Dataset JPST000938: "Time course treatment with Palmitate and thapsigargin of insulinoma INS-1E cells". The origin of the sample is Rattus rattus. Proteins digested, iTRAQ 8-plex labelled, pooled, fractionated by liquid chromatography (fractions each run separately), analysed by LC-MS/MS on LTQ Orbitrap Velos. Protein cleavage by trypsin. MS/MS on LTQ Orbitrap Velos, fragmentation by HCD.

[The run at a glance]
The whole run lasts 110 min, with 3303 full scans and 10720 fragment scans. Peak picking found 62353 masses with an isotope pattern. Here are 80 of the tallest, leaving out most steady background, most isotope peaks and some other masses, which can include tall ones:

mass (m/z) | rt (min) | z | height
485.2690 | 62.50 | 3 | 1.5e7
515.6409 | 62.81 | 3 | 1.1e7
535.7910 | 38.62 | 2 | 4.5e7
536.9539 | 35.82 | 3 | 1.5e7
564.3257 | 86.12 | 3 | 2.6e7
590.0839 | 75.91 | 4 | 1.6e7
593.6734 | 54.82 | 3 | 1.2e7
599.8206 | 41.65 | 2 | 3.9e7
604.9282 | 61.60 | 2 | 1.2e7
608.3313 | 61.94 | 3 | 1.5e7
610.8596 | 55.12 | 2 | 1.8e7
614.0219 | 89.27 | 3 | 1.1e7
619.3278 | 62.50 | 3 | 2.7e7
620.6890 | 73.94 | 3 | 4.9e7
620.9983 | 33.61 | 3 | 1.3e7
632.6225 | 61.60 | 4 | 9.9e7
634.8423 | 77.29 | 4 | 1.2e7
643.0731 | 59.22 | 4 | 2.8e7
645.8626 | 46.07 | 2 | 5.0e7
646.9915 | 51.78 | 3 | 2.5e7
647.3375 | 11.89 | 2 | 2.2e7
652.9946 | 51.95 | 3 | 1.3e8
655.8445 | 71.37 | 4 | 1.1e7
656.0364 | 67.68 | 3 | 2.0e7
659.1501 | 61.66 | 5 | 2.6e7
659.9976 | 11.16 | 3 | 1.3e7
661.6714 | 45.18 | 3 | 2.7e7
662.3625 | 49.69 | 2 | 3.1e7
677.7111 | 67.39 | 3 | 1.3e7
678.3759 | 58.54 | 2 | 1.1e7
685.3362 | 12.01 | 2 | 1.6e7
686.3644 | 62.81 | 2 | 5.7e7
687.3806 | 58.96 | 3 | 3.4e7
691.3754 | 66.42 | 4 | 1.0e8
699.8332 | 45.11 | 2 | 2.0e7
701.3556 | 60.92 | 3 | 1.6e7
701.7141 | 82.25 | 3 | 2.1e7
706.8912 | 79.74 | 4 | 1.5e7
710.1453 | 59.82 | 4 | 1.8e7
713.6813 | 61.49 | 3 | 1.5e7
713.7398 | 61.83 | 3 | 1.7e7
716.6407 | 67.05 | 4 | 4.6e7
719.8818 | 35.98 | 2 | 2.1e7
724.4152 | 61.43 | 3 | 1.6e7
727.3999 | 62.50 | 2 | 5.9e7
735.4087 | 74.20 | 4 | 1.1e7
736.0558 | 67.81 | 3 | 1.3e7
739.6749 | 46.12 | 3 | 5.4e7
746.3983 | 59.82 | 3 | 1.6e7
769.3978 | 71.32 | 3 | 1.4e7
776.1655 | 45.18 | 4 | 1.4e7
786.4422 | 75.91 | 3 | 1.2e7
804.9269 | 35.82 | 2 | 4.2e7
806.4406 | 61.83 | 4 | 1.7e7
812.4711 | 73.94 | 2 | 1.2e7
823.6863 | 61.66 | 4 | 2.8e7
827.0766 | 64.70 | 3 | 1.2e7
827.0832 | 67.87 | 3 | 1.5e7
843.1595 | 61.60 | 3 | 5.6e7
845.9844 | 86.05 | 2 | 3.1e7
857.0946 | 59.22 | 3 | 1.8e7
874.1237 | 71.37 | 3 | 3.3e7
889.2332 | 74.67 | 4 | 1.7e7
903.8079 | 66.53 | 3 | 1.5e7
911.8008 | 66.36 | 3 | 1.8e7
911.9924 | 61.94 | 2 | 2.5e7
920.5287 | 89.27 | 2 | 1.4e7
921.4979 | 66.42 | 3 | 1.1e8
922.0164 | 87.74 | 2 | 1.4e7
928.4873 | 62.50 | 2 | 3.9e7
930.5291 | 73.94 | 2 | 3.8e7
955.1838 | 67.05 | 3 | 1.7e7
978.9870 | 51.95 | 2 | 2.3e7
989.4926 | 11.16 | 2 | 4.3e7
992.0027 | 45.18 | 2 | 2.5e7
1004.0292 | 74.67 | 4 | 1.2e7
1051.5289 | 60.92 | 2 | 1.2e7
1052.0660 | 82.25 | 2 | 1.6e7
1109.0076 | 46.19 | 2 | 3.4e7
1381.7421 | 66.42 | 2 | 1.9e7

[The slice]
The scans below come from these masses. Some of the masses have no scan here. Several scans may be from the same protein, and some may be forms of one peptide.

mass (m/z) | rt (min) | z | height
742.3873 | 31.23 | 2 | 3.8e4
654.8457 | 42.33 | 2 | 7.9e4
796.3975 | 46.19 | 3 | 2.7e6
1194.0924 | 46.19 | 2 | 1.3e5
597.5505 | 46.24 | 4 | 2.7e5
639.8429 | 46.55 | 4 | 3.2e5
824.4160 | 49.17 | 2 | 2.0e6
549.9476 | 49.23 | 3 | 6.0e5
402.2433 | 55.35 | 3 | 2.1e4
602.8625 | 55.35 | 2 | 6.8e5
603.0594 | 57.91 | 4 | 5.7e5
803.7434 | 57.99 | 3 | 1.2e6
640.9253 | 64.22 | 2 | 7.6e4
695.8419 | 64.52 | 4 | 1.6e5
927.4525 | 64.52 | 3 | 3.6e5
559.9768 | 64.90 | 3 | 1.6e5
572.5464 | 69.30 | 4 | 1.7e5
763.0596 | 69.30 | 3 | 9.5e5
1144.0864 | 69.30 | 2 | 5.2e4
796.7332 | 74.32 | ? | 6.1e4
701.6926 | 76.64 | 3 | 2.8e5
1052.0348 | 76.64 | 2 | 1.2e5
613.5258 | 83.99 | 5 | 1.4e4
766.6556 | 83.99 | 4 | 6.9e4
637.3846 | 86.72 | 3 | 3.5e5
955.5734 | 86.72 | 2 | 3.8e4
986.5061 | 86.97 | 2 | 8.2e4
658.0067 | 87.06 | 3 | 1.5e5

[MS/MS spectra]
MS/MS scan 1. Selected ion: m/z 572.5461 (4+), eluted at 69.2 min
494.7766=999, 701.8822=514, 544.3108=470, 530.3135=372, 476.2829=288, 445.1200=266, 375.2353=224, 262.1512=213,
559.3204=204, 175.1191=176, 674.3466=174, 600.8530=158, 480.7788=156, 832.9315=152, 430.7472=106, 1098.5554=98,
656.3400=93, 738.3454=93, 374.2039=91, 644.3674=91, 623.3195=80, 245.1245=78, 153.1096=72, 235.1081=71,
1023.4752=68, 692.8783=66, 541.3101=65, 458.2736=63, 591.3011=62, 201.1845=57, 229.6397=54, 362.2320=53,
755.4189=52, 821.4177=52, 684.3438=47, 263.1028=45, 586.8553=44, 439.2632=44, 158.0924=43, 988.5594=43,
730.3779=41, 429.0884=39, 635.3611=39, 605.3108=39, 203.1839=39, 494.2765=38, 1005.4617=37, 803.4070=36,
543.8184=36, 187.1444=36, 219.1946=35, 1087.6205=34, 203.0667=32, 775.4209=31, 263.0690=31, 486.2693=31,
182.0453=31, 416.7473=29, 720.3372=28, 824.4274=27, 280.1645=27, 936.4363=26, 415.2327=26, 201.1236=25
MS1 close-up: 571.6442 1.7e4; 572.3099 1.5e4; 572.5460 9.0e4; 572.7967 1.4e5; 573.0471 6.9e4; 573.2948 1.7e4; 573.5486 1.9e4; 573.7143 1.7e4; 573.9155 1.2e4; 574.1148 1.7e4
Matched peaks: 175.1191 y1 +R, 262.1512 y2 +S, 375.2353 y3 +L, 623.3195 y5 +M[Oxidation]T, 738.3454 y6 +D, 362.2320 b1 +[iTRAQ8plex]-G, 476.2829 b3 +GG, 591.3011 b4 +D, 374.2039 b5++ +R, 430.7472 b6++ +L, 988.5594 b7 +Q, 494.7766 b7++, 1087.6205 b8 +V, 544.3108 b8++, 600.8530 b9++ +I, 644.3674 b10++ +S, 701.8822 b11++ +D, 775.4209 b12++ +F, 832.9315 b13++ +D, 158.0924 y1-NH3, 245.1245 y2-NH3, 229.6397 y4-H2O++, 559.3204 y5-CH4SO, 605.3108 y5-H2O, 674.3466 y6-CH4SO, 720.3372 y6-H2O, 821.4177 y7-CH4SO, 936.4363 y8-CH4SO, 1023.4752 y9-CH4SO, 458.2736 b3-H2O, 730.3779 b5-NH3, 486.2693 b7-NH3++, 635.3611 b10-H2O++, 692.8783 b11-H2O++, 824.4274 b13-NH3++, 201.1236 int(IS), 203.0667 int(SD), 235.1081 int(DF-CO), 263.0690 int(DM[Oxidation]), 263.1028 int(DF)
Peptide call: [iTRAQ8plex]-GGGDRLQVISDFDM[Oxidation]TLSR
ID confidence: 0.99

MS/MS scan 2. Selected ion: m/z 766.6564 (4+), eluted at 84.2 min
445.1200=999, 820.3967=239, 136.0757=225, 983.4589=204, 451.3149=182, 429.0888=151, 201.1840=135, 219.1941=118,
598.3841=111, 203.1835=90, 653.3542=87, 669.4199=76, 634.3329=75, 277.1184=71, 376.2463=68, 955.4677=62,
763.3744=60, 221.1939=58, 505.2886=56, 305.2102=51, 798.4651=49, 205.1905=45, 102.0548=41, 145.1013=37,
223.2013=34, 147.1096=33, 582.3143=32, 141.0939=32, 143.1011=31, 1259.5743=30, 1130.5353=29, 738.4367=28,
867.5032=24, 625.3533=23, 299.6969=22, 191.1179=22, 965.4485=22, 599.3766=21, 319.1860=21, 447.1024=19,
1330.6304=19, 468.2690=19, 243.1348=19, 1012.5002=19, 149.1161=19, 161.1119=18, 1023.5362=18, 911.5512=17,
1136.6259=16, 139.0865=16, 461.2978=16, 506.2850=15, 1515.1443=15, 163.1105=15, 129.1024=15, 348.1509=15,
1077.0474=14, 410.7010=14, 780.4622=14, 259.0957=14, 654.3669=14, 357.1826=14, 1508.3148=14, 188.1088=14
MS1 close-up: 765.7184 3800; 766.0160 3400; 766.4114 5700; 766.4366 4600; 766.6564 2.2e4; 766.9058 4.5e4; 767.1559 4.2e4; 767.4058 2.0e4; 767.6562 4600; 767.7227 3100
Matched peaks: 451.3149 y1 +K[iTRAQ8plex], 598.3841 y2 +F, 299.6969 y2++, 669.4199 y3 +A, 798.4651 y4 +E, 911.5512 y5 +L, 867.5032 y9++, 376.2463 b1 +[iTRAQ8plex]-A, 505.2886 b2 +E, 634.3329 b3 +E, 763.3744 b4 +E, 820.3967 b5 +G, 983.4589 b6 +Y, 1130.5353 b7 +F, 1259.5743 b8 +E, 1330.6304 b9 +A, 955.4677 b11++ +FK[iTRAQ8plex], 1012.5002 b12++ +N, 1077.0474 b13++ +E, 780.4622 y4-H2O, 1136.6259 y7-H2O, 965.4485 b6-H2O, 243.1348 int(EL), 259.0957 int(EE), 277.1184 int(FE), 348.1509 int(FEA), 102.0548 Imm-E, 136.0757 Imm-Y, 305.2102 intact tag, 506.2850 b2 isotope
Peptide call: [iTRAQ8plex]-AEEEGYFEAFK[iTRAQ8plex]NELEAFK[iTRAQ8plex]
ID confidence: 0.99

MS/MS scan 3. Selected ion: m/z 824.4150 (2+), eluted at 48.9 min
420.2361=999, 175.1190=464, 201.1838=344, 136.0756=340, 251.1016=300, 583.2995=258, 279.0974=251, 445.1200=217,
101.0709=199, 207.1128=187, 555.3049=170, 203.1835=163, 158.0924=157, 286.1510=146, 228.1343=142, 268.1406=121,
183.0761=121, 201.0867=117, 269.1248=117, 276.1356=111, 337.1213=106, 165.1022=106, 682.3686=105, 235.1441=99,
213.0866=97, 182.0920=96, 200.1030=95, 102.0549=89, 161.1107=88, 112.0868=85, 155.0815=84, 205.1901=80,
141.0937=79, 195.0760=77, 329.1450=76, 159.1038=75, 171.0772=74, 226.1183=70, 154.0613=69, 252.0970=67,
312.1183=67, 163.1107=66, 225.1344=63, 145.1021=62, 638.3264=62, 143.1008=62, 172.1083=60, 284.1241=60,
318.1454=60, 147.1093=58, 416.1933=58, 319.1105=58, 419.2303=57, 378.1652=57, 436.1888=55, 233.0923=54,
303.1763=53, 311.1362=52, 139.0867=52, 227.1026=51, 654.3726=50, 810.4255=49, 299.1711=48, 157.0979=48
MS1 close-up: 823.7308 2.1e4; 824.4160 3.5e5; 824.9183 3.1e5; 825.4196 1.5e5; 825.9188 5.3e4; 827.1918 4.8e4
Matched peaks: 175.1190 y1 +R, 303.1763 y2 +Q, 638.3264 y5 +TSF, 420.2361 b1 +[iTRAQ8plex]-D, 583.2995 b2 +Y, 682.3686 b3 +V, 810.4255 b4 +Q, 158.0924 y1-NH3, 286.1510 y2-NH3, 555.3049 a2, 654.3726 a3, 299.1711 int(VQA), 311.1362 int(QAE-H2O), 329.1450 int(QAE), 101.0709 Imm-Q, 102.0549 Imm-E, 112.0868 Imm-R-NH3, 136.0756 Imm-Y
Peptide call: [iTRAQ8plex]-DYVQAETSFQR
ID confidence: 0.99

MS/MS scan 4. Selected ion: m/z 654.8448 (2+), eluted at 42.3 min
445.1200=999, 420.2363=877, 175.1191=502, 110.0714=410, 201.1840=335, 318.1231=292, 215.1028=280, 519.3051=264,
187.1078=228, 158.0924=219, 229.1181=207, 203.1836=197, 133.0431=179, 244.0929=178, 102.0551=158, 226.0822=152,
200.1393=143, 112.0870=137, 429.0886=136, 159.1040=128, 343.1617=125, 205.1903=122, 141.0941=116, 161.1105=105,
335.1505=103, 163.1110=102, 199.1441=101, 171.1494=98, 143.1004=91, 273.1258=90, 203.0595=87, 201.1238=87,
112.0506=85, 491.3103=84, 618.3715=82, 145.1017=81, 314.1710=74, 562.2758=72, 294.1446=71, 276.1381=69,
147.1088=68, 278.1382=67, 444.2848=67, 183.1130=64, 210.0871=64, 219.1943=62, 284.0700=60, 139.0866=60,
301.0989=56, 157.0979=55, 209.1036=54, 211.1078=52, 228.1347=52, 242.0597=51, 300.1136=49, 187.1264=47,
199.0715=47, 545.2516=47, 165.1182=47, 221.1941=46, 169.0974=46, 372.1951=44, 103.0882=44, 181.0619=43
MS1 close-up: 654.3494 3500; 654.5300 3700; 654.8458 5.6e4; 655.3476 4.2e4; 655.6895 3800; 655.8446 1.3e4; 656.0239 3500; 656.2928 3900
Matched peaks: 175.1191 y1 +R, 335.1505 y2 +C[Carbamidomethyl], 562.2758 y4 +NI, 420.2363 b1 +[iTRAQ8plex]-D, 519.3051 b2 +V, 618.3715 b3 +V, 158.0924 y1-NH3, 318.1231 y2-NH3, 545.2516 y4-NH3, 273.1258 y4-NH3++, 491.3103 a2, 343.1617 int(VEN), 102.0551 Imm-E, 112.0870 Imm-R-NH3, 133.0431 Imm-C(cam)
Peptide call: [iTRAQ8plex]-DVVENIC[Carbamidomethyl]R
ID confidence: 0.99

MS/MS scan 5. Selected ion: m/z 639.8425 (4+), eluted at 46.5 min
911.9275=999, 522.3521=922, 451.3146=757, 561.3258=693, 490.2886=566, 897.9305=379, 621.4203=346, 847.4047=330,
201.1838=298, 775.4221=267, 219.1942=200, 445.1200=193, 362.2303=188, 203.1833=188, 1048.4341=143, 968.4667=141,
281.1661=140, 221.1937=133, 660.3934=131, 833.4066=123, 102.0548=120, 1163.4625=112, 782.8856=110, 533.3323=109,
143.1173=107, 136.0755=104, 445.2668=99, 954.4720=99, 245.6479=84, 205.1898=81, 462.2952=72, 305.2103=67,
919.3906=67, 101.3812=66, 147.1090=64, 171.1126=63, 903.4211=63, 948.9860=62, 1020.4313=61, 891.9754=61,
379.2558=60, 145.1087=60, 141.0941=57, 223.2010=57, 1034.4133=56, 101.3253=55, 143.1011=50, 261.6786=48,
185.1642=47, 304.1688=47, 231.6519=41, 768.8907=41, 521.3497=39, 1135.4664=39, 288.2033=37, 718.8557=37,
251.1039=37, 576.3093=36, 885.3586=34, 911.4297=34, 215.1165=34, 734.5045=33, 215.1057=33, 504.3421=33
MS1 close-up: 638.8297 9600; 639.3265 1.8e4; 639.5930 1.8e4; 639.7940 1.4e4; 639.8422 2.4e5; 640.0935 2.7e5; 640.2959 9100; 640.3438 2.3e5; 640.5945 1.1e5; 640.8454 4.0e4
Matched peaks: 451.3146 y1 +K[iTRAQ8plex], 522.3521 y2 +A, 261.6786 y2++, 621.4203 y3 +V, 734.5045 y4 +I, 948.9860 y14++, 362.2303 b1 +[iTRAQ8plex]-G, 490.2886 b2 +Q, 561.3258 b3 +A, 660.3934 b4 +V, 775.4221 b5 +D, 718.8557 b11++, 782.8856 b12++ +Q, 847.4047 b13++ +E, 911.9275 b14++ +E, 968.4667 b15++ +I, 504.3421 y2-H2O, 903.4211 b14-NH3++, 462.2952 a2, 533.3323 a3, 143.1173 int(AV-CO), 171.1126 int(AV), 215.1057 int(VD), 102.0548 Imm-E, 136.0755 Imm-Y, 305.2103 intact tag
Peptide call: [iTRAQ8plex]-GQAVDYD[Dehydrated]GSRTQEEIVAK[iTRAQ8plex]
ID confidence: 0.30
Could also be: [iTRAQ8plex]-GQAVDYDGSRT[Dehydrated]QEEIVAK[iTRAQ8plex], probability 0.30; [iTRAQ8plex]-GQAVDYDGS[Dehydrated]RTQEEIVAK[iTRAQ8plex], probability 0.25
Too few site-determining ions to place the modification firmly.

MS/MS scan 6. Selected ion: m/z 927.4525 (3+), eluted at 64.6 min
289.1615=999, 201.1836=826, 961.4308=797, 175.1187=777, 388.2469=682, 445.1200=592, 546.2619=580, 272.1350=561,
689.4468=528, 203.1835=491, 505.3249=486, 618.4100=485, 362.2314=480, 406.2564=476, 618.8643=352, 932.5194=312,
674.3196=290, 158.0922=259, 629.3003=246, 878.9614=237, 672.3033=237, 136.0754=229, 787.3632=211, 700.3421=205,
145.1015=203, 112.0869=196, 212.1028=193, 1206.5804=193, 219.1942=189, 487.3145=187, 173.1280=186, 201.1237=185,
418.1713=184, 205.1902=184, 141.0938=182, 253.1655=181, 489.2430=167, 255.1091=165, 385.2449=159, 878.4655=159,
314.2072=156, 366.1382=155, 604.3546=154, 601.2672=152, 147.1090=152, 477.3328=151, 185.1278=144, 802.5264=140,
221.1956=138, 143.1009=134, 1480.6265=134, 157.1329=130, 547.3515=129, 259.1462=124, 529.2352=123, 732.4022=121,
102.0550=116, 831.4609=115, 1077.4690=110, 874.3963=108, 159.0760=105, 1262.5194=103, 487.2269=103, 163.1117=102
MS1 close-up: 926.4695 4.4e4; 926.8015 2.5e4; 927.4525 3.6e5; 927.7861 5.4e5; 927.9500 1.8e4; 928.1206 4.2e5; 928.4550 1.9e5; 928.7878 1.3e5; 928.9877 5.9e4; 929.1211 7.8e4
Matched peaks: 175.1187 y1 +R, 289.1615 y2 +N, 489.2430 y4 +AE, 546.2619 y5 +G, 406.2564 b1 +[iTRAQ8plex]-T, 505.3249 b2 +V, 618.4100 b3 +L, 689.4468 b4 +A, 802.5264 b5 +I, 618.8643 b8++ +RYD, 878.4655 b13++, 158.0922 y1-NH3, 272.1350 y2-NH3, 529.2352 y5-NH3, 629.3003 y6-CH4SO, 700.3421 y7-CH4SO, 787.3632 y8-CH4SO, 874.3963 y9-CH4SO, 961.4308 y10-CH4SO, 1262.5194 y13-CH4SO, 1480.6265 y15-CH4SO, 487.3145 b2-H2O, 477.3328 a2, 102.0550 Imm-E, 112.0869 Imm-R-NH3, 136.0754 Imm-Y, 878.9614 b13++ isotope
Peptide call: [iTRAQ8plex]-TVLAIRYDAFGEDSSSAM[Oxidation]GAENR
ID confidence: 0.99

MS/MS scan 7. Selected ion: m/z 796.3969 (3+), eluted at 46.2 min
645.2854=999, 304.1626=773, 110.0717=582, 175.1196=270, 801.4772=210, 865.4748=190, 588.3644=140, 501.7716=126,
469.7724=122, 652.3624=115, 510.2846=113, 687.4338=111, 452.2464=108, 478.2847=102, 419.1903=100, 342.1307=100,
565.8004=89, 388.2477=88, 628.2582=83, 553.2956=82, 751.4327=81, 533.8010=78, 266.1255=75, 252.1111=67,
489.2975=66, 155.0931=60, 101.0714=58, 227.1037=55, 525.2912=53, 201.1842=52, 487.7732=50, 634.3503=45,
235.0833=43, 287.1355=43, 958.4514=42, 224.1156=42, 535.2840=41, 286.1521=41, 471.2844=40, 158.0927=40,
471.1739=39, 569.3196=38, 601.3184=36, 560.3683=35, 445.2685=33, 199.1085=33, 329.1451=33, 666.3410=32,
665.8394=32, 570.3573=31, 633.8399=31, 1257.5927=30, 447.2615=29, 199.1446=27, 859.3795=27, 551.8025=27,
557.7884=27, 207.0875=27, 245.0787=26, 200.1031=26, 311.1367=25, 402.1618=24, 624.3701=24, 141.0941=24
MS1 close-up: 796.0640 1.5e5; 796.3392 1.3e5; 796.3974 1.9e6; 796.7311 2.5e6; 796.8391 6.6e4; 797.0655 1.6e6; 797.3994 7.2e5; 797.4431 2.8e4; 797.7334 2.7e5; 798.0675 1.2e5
Matched peaks: 175.1196 y1 +R, 304.1626 y2 +E, 419.1903 y3 +D, 645.2854 y5 +PE, 859.3795 y7 +VD, 958.4514 y8 +V, 1257.5927 y11 +AEV, 452.2464 b1 +[iTRAQ8plex]-M[Oxidation], 553.2956 b2 +T, 652.3624 b3 +V, 751.4327 b4 +V, 865.4748 b5 +N, 501.7716 b6++ +H, 565.8004 b7++ +Q, 601.3184 b8++ +A, 665.8394 b9++ +E, 158.0927 y1-NH3, 286.1521 y2-H2O, 287.1355 y2-NH3, 402.1618 y3-NH3, 628.2582 y5-NH3, 489.2975 b2-CH4SO, 535.2840 b2-H2O, 588.3644 b3-CH4SO, 634.3503 b3-H2O, 687.4338 b4-CH4SO, 801.4772 b5-CH4SO, 624.3701 a3, 199.1085 int(PE-CO), 199.1446 int(VV), 200.1031 int(QA), 224.1156 int(NH-CO), 227.1037 int(PE), 245.0787 int(ED), 252.1111 int(NH), 266.1255 int(HQ), 311.1367 int(QAE-H2O), 329.1451 int(QAE), 342.1307 int(DPE), 471.1739 int(PEDE), 101.0714 Imm-Q, 110.0717 Imm-H, 666.3410 b9++ isotope
Peptide call: [iTRAQ8plex]-M[Oxidation]TVVNHQAEVVVDPEDER
ID confidence: 0.99

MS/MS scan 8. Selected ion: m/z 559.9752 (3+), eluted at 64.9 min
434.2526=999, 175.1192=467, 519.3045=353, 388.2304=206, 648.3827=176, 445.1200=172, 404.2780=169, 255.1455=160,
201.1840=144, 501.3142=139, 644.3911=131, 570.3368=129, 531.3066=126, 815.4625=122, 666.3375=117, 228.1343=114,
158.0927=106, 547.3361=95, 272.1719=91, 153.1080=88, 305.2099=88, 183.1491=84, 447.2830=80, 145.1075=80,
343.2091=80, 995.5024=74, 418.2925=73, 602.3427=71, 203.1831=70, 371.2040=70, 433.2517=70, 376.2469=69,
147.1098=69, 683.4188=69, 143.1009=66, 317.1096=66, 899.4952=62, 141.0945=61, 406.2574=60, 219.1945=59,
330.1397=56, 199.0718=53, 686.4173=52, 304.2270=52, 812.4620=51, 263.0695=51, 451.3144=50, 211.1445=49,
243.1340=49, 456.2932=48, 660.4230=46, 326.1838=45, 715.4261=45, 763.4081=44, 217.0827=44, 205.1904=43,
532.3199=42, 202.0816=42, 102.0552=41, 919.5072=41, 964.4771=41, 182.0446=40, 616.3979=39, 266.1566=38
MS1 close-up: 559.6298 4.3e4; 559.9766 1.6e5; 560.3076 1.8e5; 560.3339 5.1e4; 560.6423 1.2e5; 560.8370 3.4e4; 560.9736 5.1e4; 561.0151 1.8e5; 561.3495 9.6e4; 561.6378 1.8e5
Matched peaks: 175.1192 y1 +R, 272.1719 y2 +P, 343.2091 y3 +A, 456.2932 y4 +I, 570.3368 y5 +N, 683.4188 y6 +I, 812.4620 y7 +E, 899.4952 y8 +S, 404.2780 b1 +[iTRAQ8plex]-V, 519.3045 b2 +D, 666.3375 b3 +M[Oxidation], 995.5024 b6 +LSE, 158.0927 y1-NH3, 255.1455 y2-NH3, 326.1838 y3-NH3, 602.3427 b3-CH4SO, 715.4261 b4-CH4SO, 102.0552 Imm-E, 305.2099 intact tag
Peptide call: [iTRAQ8plex]-VDM[Oxidation]LSEINIAPR
ID confidence: 0.99

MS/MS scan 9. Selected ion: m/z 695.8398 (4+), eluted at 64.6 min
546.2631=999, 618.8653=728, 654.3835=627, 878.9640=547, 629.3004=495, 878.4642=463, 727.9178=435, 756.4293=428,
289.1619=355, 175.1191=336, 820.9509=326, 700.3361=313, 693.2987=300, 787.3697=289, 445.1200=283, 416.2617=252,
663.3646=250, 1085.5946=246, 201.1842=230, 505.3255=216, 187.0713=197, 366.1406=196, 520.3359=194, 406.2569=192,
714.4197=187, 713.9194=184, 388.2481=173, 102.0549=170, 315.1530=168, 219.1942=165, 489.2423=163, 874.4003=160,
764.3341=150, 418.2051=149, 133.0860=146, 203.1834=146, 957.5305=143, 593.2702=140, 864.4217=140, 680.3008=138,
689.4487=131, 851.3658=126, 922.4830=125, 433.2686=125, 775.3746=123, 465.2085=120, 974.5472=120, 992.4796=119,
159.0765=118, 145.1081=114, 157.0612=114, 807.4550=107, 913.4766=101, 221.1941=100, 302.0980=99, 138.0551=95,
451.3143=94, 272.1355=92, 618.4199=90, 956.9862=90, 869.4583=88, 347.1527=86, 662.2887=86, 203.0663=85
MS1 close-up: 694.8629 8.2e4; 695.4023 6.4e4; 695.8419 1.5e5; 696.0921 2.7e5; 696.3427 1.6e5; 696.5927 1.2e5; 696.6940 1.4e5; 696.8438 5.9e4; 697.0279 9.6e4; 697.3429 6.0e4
Same neutral mass as scan 6, at another charge and at about the same time. The peaks in common include scan 6's b2, b4, b8++, b13++, y1, y2, y4 and y5.
Matched peaks: 175.1191 y1 +R, 289.1619 y2 +N, 418.2051 y3 +E, 489.2423 y4 +A, 546.2631 y5 +G, 693.2987 y6 +M[Oxidation], 347.1527 y6++, 764.3341 y7 +A, 851.3658 y8 +S, 406.2569 b1 +[iTRAQ8plex]-T, 505.3255 b2 +V, 689.4487 b4 +LA, 618.8653 b8++, 654.3835 b9++ +A, 727.9178 b10++ +F, 756.4293 b11++ +G, 820.9509 b12++ +E, 878.4642 b13++ +D, 272.1355 y2-NH3, 629.3004 y6-CH4SO, 315.1530 y6-CH4SO++, 700.3361 y7-CH4SO, 787.3697 y8-CH4SO, 874.4003 y9-CH4SO, 869.4583 b13-H2O++, 956.9862 b15-NH3++, 159.0765 int(SA), 187.0713 int(DA), 203.0663 int(DS), 302.0980 int(GED), 102.0549 Imm-E, 878.9640 b13++ isotope
Peptide call: [iTRAQ8plex]-TVLAIRYDAFGEDSSSAM[Oxidation]GAENR
ID confidence: 0.99

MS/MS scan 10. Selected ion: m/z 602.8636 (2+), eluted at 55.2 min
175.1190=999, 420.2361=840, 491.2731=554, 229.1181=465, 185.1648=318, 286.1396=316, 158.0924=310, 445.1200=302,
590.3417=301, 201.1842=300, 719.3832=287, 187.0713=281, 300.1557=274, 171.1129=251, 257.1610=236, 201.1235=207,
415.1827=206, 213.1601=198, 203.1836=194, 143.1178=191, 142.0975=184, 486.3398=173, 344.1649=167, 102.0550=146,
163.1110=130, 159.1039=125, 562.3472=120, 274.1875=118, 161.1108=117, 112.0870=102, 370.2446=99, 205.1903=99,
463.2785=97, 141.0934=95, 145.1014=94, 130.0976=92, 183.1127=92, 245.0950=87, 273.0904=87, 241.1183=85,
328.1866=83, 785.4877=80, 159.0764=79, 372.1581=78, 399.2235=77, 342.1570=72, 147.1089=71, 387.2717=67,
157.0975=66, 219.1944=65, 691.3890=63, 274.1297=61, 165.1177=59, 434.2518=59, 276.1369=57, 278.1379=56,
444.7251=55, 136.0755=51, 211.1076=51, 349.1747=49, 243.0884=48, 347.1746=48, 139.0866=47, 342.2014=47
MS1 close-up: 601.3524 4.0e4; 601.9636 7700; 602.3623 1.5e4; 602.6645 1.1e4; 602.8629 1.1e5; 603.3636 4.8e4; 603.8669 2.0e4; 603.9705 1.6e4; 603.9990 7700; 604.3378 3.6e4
Matched peaks: 175.1190 y1 +R, 274.1875 y2 +V, 387.2717 y3 +L, 486.3398 y4 +V, 785.4877 y7 +AVE, 420.2361 b1 +[iTRAQ8plex]-D, 491.2731 b2 +A, 590.3417 b3 +V, 719.3832 b4 +E, 158.0924 y1-NH3, 257.1610 y2-NH3, 370.2446 y3-NH3, 463.2785 a2, 562.3472 a3, 691.3890 a4, 300.1557 int(AVE), 328.1866 int(VEV), 342.2014 int(EVL), 399.2235 int(AVEV), 102.0550 Imm-E, 112.0870 Imm-R-NH3
Peptide call: [iTRAQ8plex]-DAVEVLVR
ID confidence: 0.99

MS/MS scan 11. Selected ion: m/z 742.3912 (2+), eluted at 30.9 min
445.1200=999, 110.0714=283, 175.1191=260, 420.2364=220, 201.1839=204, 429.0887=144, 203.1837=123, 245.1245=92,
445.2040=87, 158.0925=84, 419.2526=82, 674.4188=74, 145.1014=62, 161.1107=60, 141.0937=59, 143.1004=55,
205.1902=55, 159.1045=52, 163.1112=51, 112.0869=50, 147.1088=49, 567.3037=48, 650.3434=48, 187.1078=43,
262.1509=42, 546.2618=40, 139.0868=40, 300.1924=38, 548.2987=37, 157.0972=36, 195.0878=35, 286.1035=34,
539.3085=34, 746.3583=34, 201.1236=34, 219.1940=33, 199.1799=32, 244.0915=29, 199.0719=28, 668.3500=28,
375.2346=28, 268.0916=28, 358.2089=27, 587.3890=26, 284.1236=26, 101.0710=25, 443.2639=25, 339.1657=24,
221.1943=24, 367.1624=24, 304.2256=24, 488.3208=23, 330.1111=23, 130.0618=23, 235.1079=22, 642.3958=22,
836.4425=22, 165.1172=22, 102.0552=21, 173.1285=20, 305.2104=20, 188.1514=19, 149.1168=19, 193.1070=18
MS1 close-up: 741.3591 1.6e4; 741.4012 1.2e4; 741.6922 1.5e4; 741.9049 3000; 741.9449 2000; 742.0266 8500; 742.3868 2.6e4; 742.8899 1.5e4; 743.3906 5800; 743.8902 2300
Matched peaks: 175.1191 y1 +R, 262.1509 y2 +S, 375.2346 y3 +I, 488.3208 y4 +I, 587.3890 y5 +V, 674.4188 y6 +S, 419.2526 b1 +[iTRAQ8plex]-N, 548.2987 b2 +E, 158.0925 y1-NH3, 245.1245 y2-NH3, 358.2089 y3-NH3, 746.3583 b4-CH4SO, 102.0552 Imm-E, 112.0869 Imm-R-NH3, 305.2104 intact tag
Peptide call: [iTRAQ8plex]-NEM[Oxidation]DSVIISR
ID confidence: 0.99

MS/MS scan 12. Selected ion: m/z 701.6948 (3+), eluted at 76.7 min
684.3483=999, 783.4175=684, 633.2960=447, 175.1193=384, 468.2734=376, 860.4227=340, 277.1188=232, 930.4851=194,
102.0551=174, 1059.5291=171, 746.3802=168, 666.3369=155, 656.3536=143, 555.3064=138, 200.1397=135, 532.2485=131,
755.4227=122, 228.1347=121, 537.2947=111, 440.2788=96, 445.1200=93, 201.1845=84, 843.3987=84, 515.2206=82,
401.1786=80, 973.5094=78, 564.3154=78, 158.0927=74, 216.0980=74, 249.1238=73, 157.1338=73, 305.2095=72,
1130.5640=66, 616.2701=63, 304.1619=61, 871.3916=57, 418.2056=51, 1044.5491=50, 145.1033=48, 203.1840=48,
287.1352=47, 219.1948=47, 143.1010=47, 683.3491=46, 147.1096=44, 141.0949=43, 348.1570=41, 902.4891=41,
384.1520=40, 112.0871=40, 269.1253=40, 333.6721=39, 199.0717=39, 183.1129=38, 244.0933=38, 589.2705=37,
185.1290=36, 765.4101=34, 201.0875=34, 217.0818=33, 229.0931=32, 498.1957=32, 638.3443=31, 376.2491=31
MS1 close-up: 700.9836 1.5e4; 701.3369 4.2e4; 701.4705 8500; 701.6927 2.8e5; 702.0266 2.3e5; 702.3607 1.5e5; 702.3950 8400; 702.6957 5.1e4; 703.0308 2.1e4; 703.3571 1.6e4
Matched peaks: 175.1193 y1 +R, 304.1619 y2 +E, 418.2056 y3 +N, 532.2485 y4 +N, 633.2960 y5 +T, 746.3802 y6 +I, 860.4227 y7 +N, 973.5094 y8 +I, 1044.5491 y9 +A, 468.2734 b1 +[iTRAQ8plex]-Y, 555.3064 b2 +S, 684.3483 b3 +E, 783.4175 b4 +V, 930.4851 b5 +F, 1059.5291 b6 +E, 1130.5640 b7 +A, 158.0927 y1-NH3, 287.1352 y2-NH3, 401.1786 y3-NH3, 515.2206 y4-NH3, 616.2701 y5-NH3, 843.3987 y7-NH3, 537.2947 b2-H2O, 666.3369 b3-H2O, 765.4101 b4-H2O, 440.2788 a1, 656.3536 a3, 755.4227 a4, 902.4891 a5, 157.1338 int(AI-CO), 185.1290 int(AI), 199.0717 int(SE-H2O), 200.1397 int(IN-CO), 201.0875 int(EA), 216.0980 int(TN), 217.0818 int(SE), 228.1347 int(IN), 229.0931 int(NN), 244.0933 int(NE), 249.1238 int(FE-CO), 277.1188 int(FE), 348.1570 int(FEA), 102.0551 Imm-E, 112.0871 Imm-R-NH3, 305.2095 intact tag
Peptide call: [iTRAQ8plex]-YSEVFEAINITNNER
ID confidence: 0.99

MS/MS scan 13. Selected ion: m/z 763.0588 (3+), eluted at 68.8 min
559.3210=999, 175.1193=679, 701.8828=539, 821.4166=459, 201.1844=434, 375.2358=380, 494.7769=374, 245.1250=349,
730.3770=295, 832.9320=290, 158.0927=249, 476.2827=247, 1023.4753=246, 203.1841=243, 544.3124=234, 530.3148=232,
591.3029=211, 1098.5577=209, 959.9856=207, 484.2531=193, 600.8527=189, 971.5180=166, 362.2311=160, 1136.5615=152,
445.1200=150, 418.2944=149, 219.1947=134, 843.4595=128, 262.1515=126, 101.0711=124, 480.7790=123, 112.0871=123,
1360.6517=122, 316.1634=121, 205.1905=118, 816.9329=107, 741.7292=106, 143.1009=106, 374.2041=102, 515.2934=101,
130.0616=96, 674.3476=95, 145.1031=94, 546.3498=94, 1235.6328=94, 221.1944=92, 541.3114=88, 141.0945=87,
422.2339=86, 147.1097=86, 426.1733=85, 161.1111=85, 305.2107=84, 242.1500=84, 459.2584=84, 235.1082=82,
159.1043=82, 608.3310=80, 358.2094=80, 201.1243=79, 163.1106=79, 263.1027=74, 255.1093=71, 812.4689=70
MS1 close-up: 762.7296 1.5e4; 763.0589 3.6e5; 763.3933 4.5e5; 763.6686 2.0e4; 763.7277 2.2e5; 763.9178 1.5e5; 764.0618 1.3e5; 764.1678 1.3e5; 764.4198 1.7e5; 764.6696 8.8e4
The same neutral mass as scan 1, at another charge and at about the same time. Recurring here: that scan's b7++, b8++, b9++, b11++, b13++, y1, y2 and y3.
Matched peaks: 175.1193 y1 +R, 262.1515 y2 +S, 375.2358 y3 +L, 362.2311 b1 +[iTRAQ8plex]-G, 476.2827 b3 +GG, 591.3029 b4 +D, 374.2041 b5++ +R, 494.7769 b7++ +LQ, 544.3124 b8++ +V, 600.8527 b9++ +I, 701.8828 b11++ +SD, 832.9320 b13++ +FD, 158.0927 y1-NH3, 245.1250 y2-NH3, 358.2094 y3-NH3, 459.2584 y4-NH3, 559.3210 y5-CH4SO, 674.3476 y6-CH4SO, 821.4166 y7-CH4SO, 1023.4753 y9-CH4SO, 1136.5615 y10-CH4SO, 1235.6328 y11-CH4SO, 730.3770 b5-NH3, 843.4595 b6-NH3, 422.2339 b6-NH3++, 971.5180 b7-NH3, 741.7292 precursor-CH4SO+++, 201.1243 int(IS), 235.1082 int(DF-CO), 242.1500 int(LQ), 263.1027 int(DF), 101.0711 Imm-Q, 112.0871 Imm-R-NH3, 305.2107 intact tag
Peptide call: [iTRAQ8plex]-GGGDRLQVISDFDM[Oxidation]TLSR
ID confidence: 0.99

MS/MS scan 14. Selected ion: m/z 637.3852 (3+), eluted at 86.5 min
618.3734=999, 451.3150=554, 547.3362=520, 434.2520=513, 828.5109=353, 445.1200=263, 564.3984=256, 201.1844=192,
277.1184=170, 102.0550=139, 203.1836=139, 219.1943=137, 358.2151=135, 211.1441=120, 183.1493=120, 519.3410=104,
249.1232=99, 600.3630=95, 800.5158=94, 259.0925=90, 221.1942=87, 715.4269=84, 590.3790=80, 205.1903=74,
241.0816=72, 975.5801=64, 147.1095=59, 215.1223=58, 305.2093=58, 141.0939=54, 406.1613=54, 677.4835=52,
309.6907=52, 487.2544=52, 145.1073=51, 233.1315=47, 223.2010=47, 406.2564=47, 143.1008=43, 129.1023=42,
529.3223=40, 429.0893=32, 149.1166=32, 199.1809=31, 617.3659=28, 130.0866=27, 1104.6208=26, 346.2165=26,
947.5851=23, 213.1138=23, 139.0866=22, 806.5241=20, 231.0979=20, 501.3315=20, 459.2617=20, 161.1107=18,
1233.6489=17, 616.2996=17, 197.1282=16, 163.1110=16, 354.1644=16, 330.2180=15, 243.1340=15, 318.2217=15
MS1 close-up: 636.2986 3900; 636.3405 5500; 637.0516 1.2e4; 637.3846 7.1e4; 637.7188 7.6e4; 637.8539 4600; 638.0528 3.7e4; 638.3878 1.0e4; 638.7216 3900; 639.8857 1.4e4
Matched peaks: 451.3150 y1 +K[iTRAQ8plex], 564.3984 y2 +I, 677.4835 y3 +L, 806.5241 y4 +E, 434.2520 b1 +[iTRAQ8plex]-E, 547.3362 b2 +L, 618.3734 b3 +A, 715.4269 b4 +P, 828.5109 b5 +L, 975.5801 b6 +F, 1104.6208 b7 +E, 1233.6489 b8 +E, 529.3223 b2-H2O, 600.3630 b3-H2O, 406.2564 a1, 519.3410 a2, 590.3790 a3, 800.5158 a5, 947.5851 a6, 183.1493 int(PL-CO), 211.1441 int(PL), 231.0979 int(EE-CO), 241.0816 int(EE-H2O), 243.1340 int(EL), 249.1232 int(FE-CO), 259.0925 int(EE), 277.1184 int(FE), 358.2151 int(PLF), 406.1613 int(FEE), 487.2544 int(PLFE), 616.2996 int(PLFEE), 102.0550 Imm-E, 305.2093 intact tag
Peptide call: [iTRAQ8plex]-ELAPLFEELIK[iTRAQ8plex]
ID confidence: 0.99

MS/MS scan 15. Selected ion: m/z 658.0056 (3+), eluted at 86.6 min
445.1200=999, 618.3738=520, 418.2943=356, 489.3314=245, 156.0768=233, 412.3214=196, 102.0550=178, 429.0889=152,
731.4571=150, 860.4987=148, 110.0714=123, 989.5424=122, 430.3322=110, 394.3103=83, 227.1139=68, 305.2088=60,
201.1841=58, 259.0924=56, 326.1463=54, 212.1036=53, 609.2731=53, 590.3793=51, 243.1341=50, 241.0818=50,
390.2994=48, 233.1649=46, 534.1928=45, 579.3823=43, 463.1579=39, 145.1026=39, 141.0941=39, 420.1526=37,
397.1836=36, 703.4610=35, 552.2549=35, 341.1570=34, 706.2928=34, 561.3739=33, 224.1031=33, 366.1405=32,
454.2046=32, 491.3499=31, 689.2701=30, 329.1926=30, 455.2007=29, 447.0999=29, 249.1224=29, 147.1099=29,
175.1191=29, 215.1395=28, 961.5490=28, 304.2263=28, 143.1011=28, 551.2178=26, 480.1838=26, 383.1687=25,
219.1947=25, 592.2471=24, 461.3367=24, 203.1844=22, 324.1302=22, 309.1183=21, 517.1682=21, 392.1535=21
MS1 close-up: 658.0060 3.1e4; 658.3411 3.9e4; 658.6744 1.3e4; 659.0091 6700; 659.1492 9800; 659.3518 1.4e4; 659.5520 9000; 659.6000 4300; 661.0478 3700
Matched peaks: 156.0768 y1 +H, 227.1139 y2 +A, 341.1570 y3 +N, 455.2007 y4 +N, 552.2549 y5 +P, 609.2731 y6 +G, 418.2943 b1 +[iTRAQ8plex]-L, 489.3314 b2 +A, 618.3738 b3 +E, 731.4571 b4 +L, 860.4987 b5 +E, 989.5424 b6 +E, 324.1302 y3-NH3, 592.2471 y6-NH3, 706.2928 y7-NH3, 390.2994 a1, 461.3367 a2, 590.3793 a3, 703.4610 a4, 961.5490 a6, 212.1036 int(PN), 215.1395 int(EL-CO), 241.0818 int(EE-H2O), 243.1341 int(EL), 259.0924 int(EE), 326.1463 int(PNN), 383.1687 int(NGPN), 397.1836 int(PNNA), 102.0550 Imm-E, 110.0714 Imm-H, 305.2088 intact tag
Peptide call: [iTRAQ8plex]-LAELEEFINGPNNAH
ID confidence: 0.99

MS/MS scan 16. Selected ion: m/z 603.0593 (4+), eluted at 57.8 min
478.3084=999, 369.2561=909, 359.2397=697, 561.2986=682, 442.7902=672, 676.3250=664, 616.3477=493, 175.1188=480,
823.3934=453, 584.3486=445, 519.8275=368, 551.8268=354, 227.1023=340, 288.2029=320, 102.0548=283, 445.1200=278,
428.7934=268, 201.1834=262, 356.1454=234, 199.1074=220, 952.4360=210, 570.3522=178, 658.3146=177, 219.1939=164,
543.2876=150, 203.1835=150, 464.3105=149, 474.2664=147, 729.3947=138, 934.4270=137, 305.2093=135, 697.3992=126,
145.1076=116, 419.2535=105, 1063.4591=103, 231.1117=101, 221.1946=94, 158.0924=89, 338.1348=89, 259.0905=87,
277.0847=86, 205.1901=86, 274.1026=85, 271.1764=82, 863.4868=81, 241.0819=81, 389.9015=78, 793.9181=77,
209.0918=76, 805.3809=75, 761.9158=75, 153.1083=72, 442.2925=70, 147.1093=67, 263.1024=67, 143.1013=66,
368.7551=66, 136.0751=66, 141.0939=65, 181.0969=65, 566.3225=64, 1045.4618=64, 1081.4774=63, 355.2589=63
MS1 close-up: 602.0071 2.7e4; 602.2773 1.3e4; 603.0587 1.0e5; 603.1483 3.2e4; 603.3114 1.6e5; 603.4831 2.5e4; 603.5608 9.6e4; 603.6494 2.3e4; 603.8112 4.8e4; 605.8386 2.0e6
Matched peaks: 175.1188 y1 +R, 288.2029 y2 +L, 359.2397 y3 +A, 474.2664 y4 +D, 561.2986 y5 +S, 676.3250 y6 +D, 823.3934 y7 +F, 952.4360 y8 +E, 1081.4774 y9 +E, 369.2561 b1++ +[iTRAQ8plex]-K[iTRAQ8plex], 442.7902 b2++ +F, 478.3084 b3++ +A, 551.8268 b4++ +M[Oxidation], 616.3477 b5++ +E, 729.3947 b7++ +PE, 793.9181 b8++ +E, 158.0924 y1-NH3, 271.1764 y2-NH3, 543.2876 y5-H2O, 658.3146 y6-H2O, 805.3809 y7-H2O, 934.4270 y8-H2O, 1063.4591 y9-H2O, 199.1074 int(EP-CO), 209.0918 int(EP-H2O), 227.1023 int(EP), 241.0819 int(EE-H2O), 259.0905 int(EE), 263.1024 int(FD), 274.1026 int(SDA), 277.0847 int(M[Oxidation]E), 338.1348 int(EPE-H2O), 356.1454 int(EPE), 102.0548 Imm-E, 305.2093 intact tag
Peptide call: [iTRAQ8plex]-K[iTRAQ8plex]FAM[Oxidation]EPEEFDSDALR
ID confidence: 0.99

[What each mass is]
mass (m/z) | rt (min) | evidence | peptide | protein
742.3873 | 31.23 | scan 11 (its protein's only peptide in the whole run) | [iTRAQ8plex]-NEM[Oxidation]DSVIISR | Pals1 (rests on one peptide)
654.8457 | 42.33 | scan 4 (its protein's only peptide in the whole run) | [iTRAQ8plex]-DVVENIC[Carbamidomethyl]R | Tmpo (rests on one peptide)
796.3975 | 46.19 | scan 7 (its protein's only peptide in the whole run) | [iTRAQ8plex]-M[Oxidation]TVVNHQAEVVVDPEDER | Bysl (rests on one peptide)
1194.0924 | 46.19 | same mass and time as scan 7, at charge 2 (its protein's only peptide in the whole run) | [iTRAQ8plex]-M[Oxidation]TVVNHQAEVVVDPEDER | Bysl (rests on one peptide)
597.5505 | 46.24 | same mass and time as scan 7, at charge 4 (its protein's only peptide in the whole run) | [iTRAQ8plex]-M[Oxidation]TVVNHQAEVVVDPEDER | Bysl (rests on one peptide)
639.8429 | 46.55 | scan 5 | [iTRAQ8plex]-GQAVDYD[Dehydrated]GSRTQEEIVAK[iTRAQ8plex] (site uncertain) | Pdia4
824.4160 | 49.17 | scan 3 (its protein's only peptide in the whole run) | [iTRAQ8plex]-DYVQAETSFQR | Skic3 (rests on one peptide)
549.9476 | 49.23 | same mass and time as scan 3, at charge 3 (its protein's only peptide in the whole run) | [iTRAQ8plex]-DYVQAETSFQR | Skic3 (rests on one peptide)
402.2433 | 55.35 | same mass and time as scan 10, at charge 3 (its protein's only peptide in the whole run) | [iTRAQ8plex]-DAVEVLVR | Uaca (rests on one peptide)
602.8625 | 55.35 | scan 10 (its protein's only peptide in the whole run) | [iTRAQ8plex]-DAVEVLVR | Uaca (rests on one peptide)
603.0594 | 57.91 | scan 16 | [iTRAQ8plex]-K[iTRAQ8plex]FAM[Oxidation]EPEEFDSDALR | Pdia4
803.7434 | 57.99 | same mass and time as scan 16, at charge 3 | [iTRAQ8plex]-K[iTRAQ8plex]FAM[Oxidation]EPEEFDSDALR | Pdia4
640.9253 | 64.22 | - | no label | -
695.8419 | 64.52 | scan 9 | [iTRAQ8plex]-TVLAIRYDAFGEDSSSAM[Oxidation]GAENR | Nop58
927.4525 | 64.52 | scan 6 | [iTRAQ8plex]-TVLAIRYDAFGEDSSSAM[Oxidation]GAENR | Nop58
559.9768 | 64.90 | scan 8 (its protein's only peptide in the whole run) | [iTRAQ8plex]-VDM[Oxidation]LSEINIAPR | Cnot1 (rests on one peptide)
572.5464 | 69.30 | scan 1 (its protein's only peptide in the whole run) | [iTRAQ8plex]-GGGDRLQVISDFDM[Oxidation]TLSR | Nt5c3b (rests on one peptide)
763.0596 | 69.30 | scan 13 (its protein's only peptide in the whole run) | [iTRAQ8plex]-GGGDRLQVISDFDM[Oxidation]TLSR | Nt5c3b (rests on one peptide)
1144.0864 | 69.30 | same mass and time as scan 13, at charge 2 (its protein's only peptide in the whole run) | [iTRAQ8plex]-GGGDRLQVISDFDM[Oxidation]TLSR | Nt5c3b (rests on one peptide)
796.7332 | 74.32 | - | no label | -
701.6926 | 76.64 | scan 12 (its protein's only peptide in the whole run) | [iTRAQ8plex]-YSEVFEAINITNNER | Csnk2a2 (rests on one peptide)
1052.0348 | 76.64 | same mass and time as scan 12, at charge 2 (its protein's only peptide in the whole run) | [iTRAQ8plex]-YSEVFEAINITNNER | Csnk2a2 (rests on one peptide)
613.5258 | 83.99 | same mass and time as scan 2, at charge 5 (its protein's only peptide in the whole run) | [iTRAQ8plex]-AEEEGYFEAFK[iTRAQ8plex]NELEAFK[iTRAQ8plex] | Cdc37l1 (rests on one peptide)
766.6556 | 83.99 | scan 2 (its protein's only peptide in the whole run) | [iTRAQ8plex]-AEEEGYFEAFK[iTRAQ8plex]NELEAFK[iTRAQ8plex] | Cdc37l1 (rests on one peptide)
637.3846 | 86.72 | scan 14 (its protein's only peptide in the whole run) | [iTRAQ8plex]-ELAPLFEELIK[iTRAQ8plex] | Lamtor3 (rests on one peptide)
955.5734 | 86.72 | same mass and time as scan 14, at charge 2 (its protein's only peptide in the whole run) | [iTRAQ8plex]-ELAPLFEELIK[iTRAQ8plex] | Lamtor3 (rests on one peptide)
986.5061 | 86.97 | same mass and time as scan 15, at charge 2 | [iTRAQ8plex]-LAELEEFINGPNNAH | Cltc
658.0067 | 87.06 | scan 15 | [iTRAQ8plex]-LAELEEFINGPNNAH | Cltc

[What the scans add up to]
- Scans 5 and 16: 2 peptides of Protein disulfide-isomerase A4 (Pdia4, A6K0C9, Rattus norvegicus). These scans cover residues 144-161 and 483-497 of its 643 residues.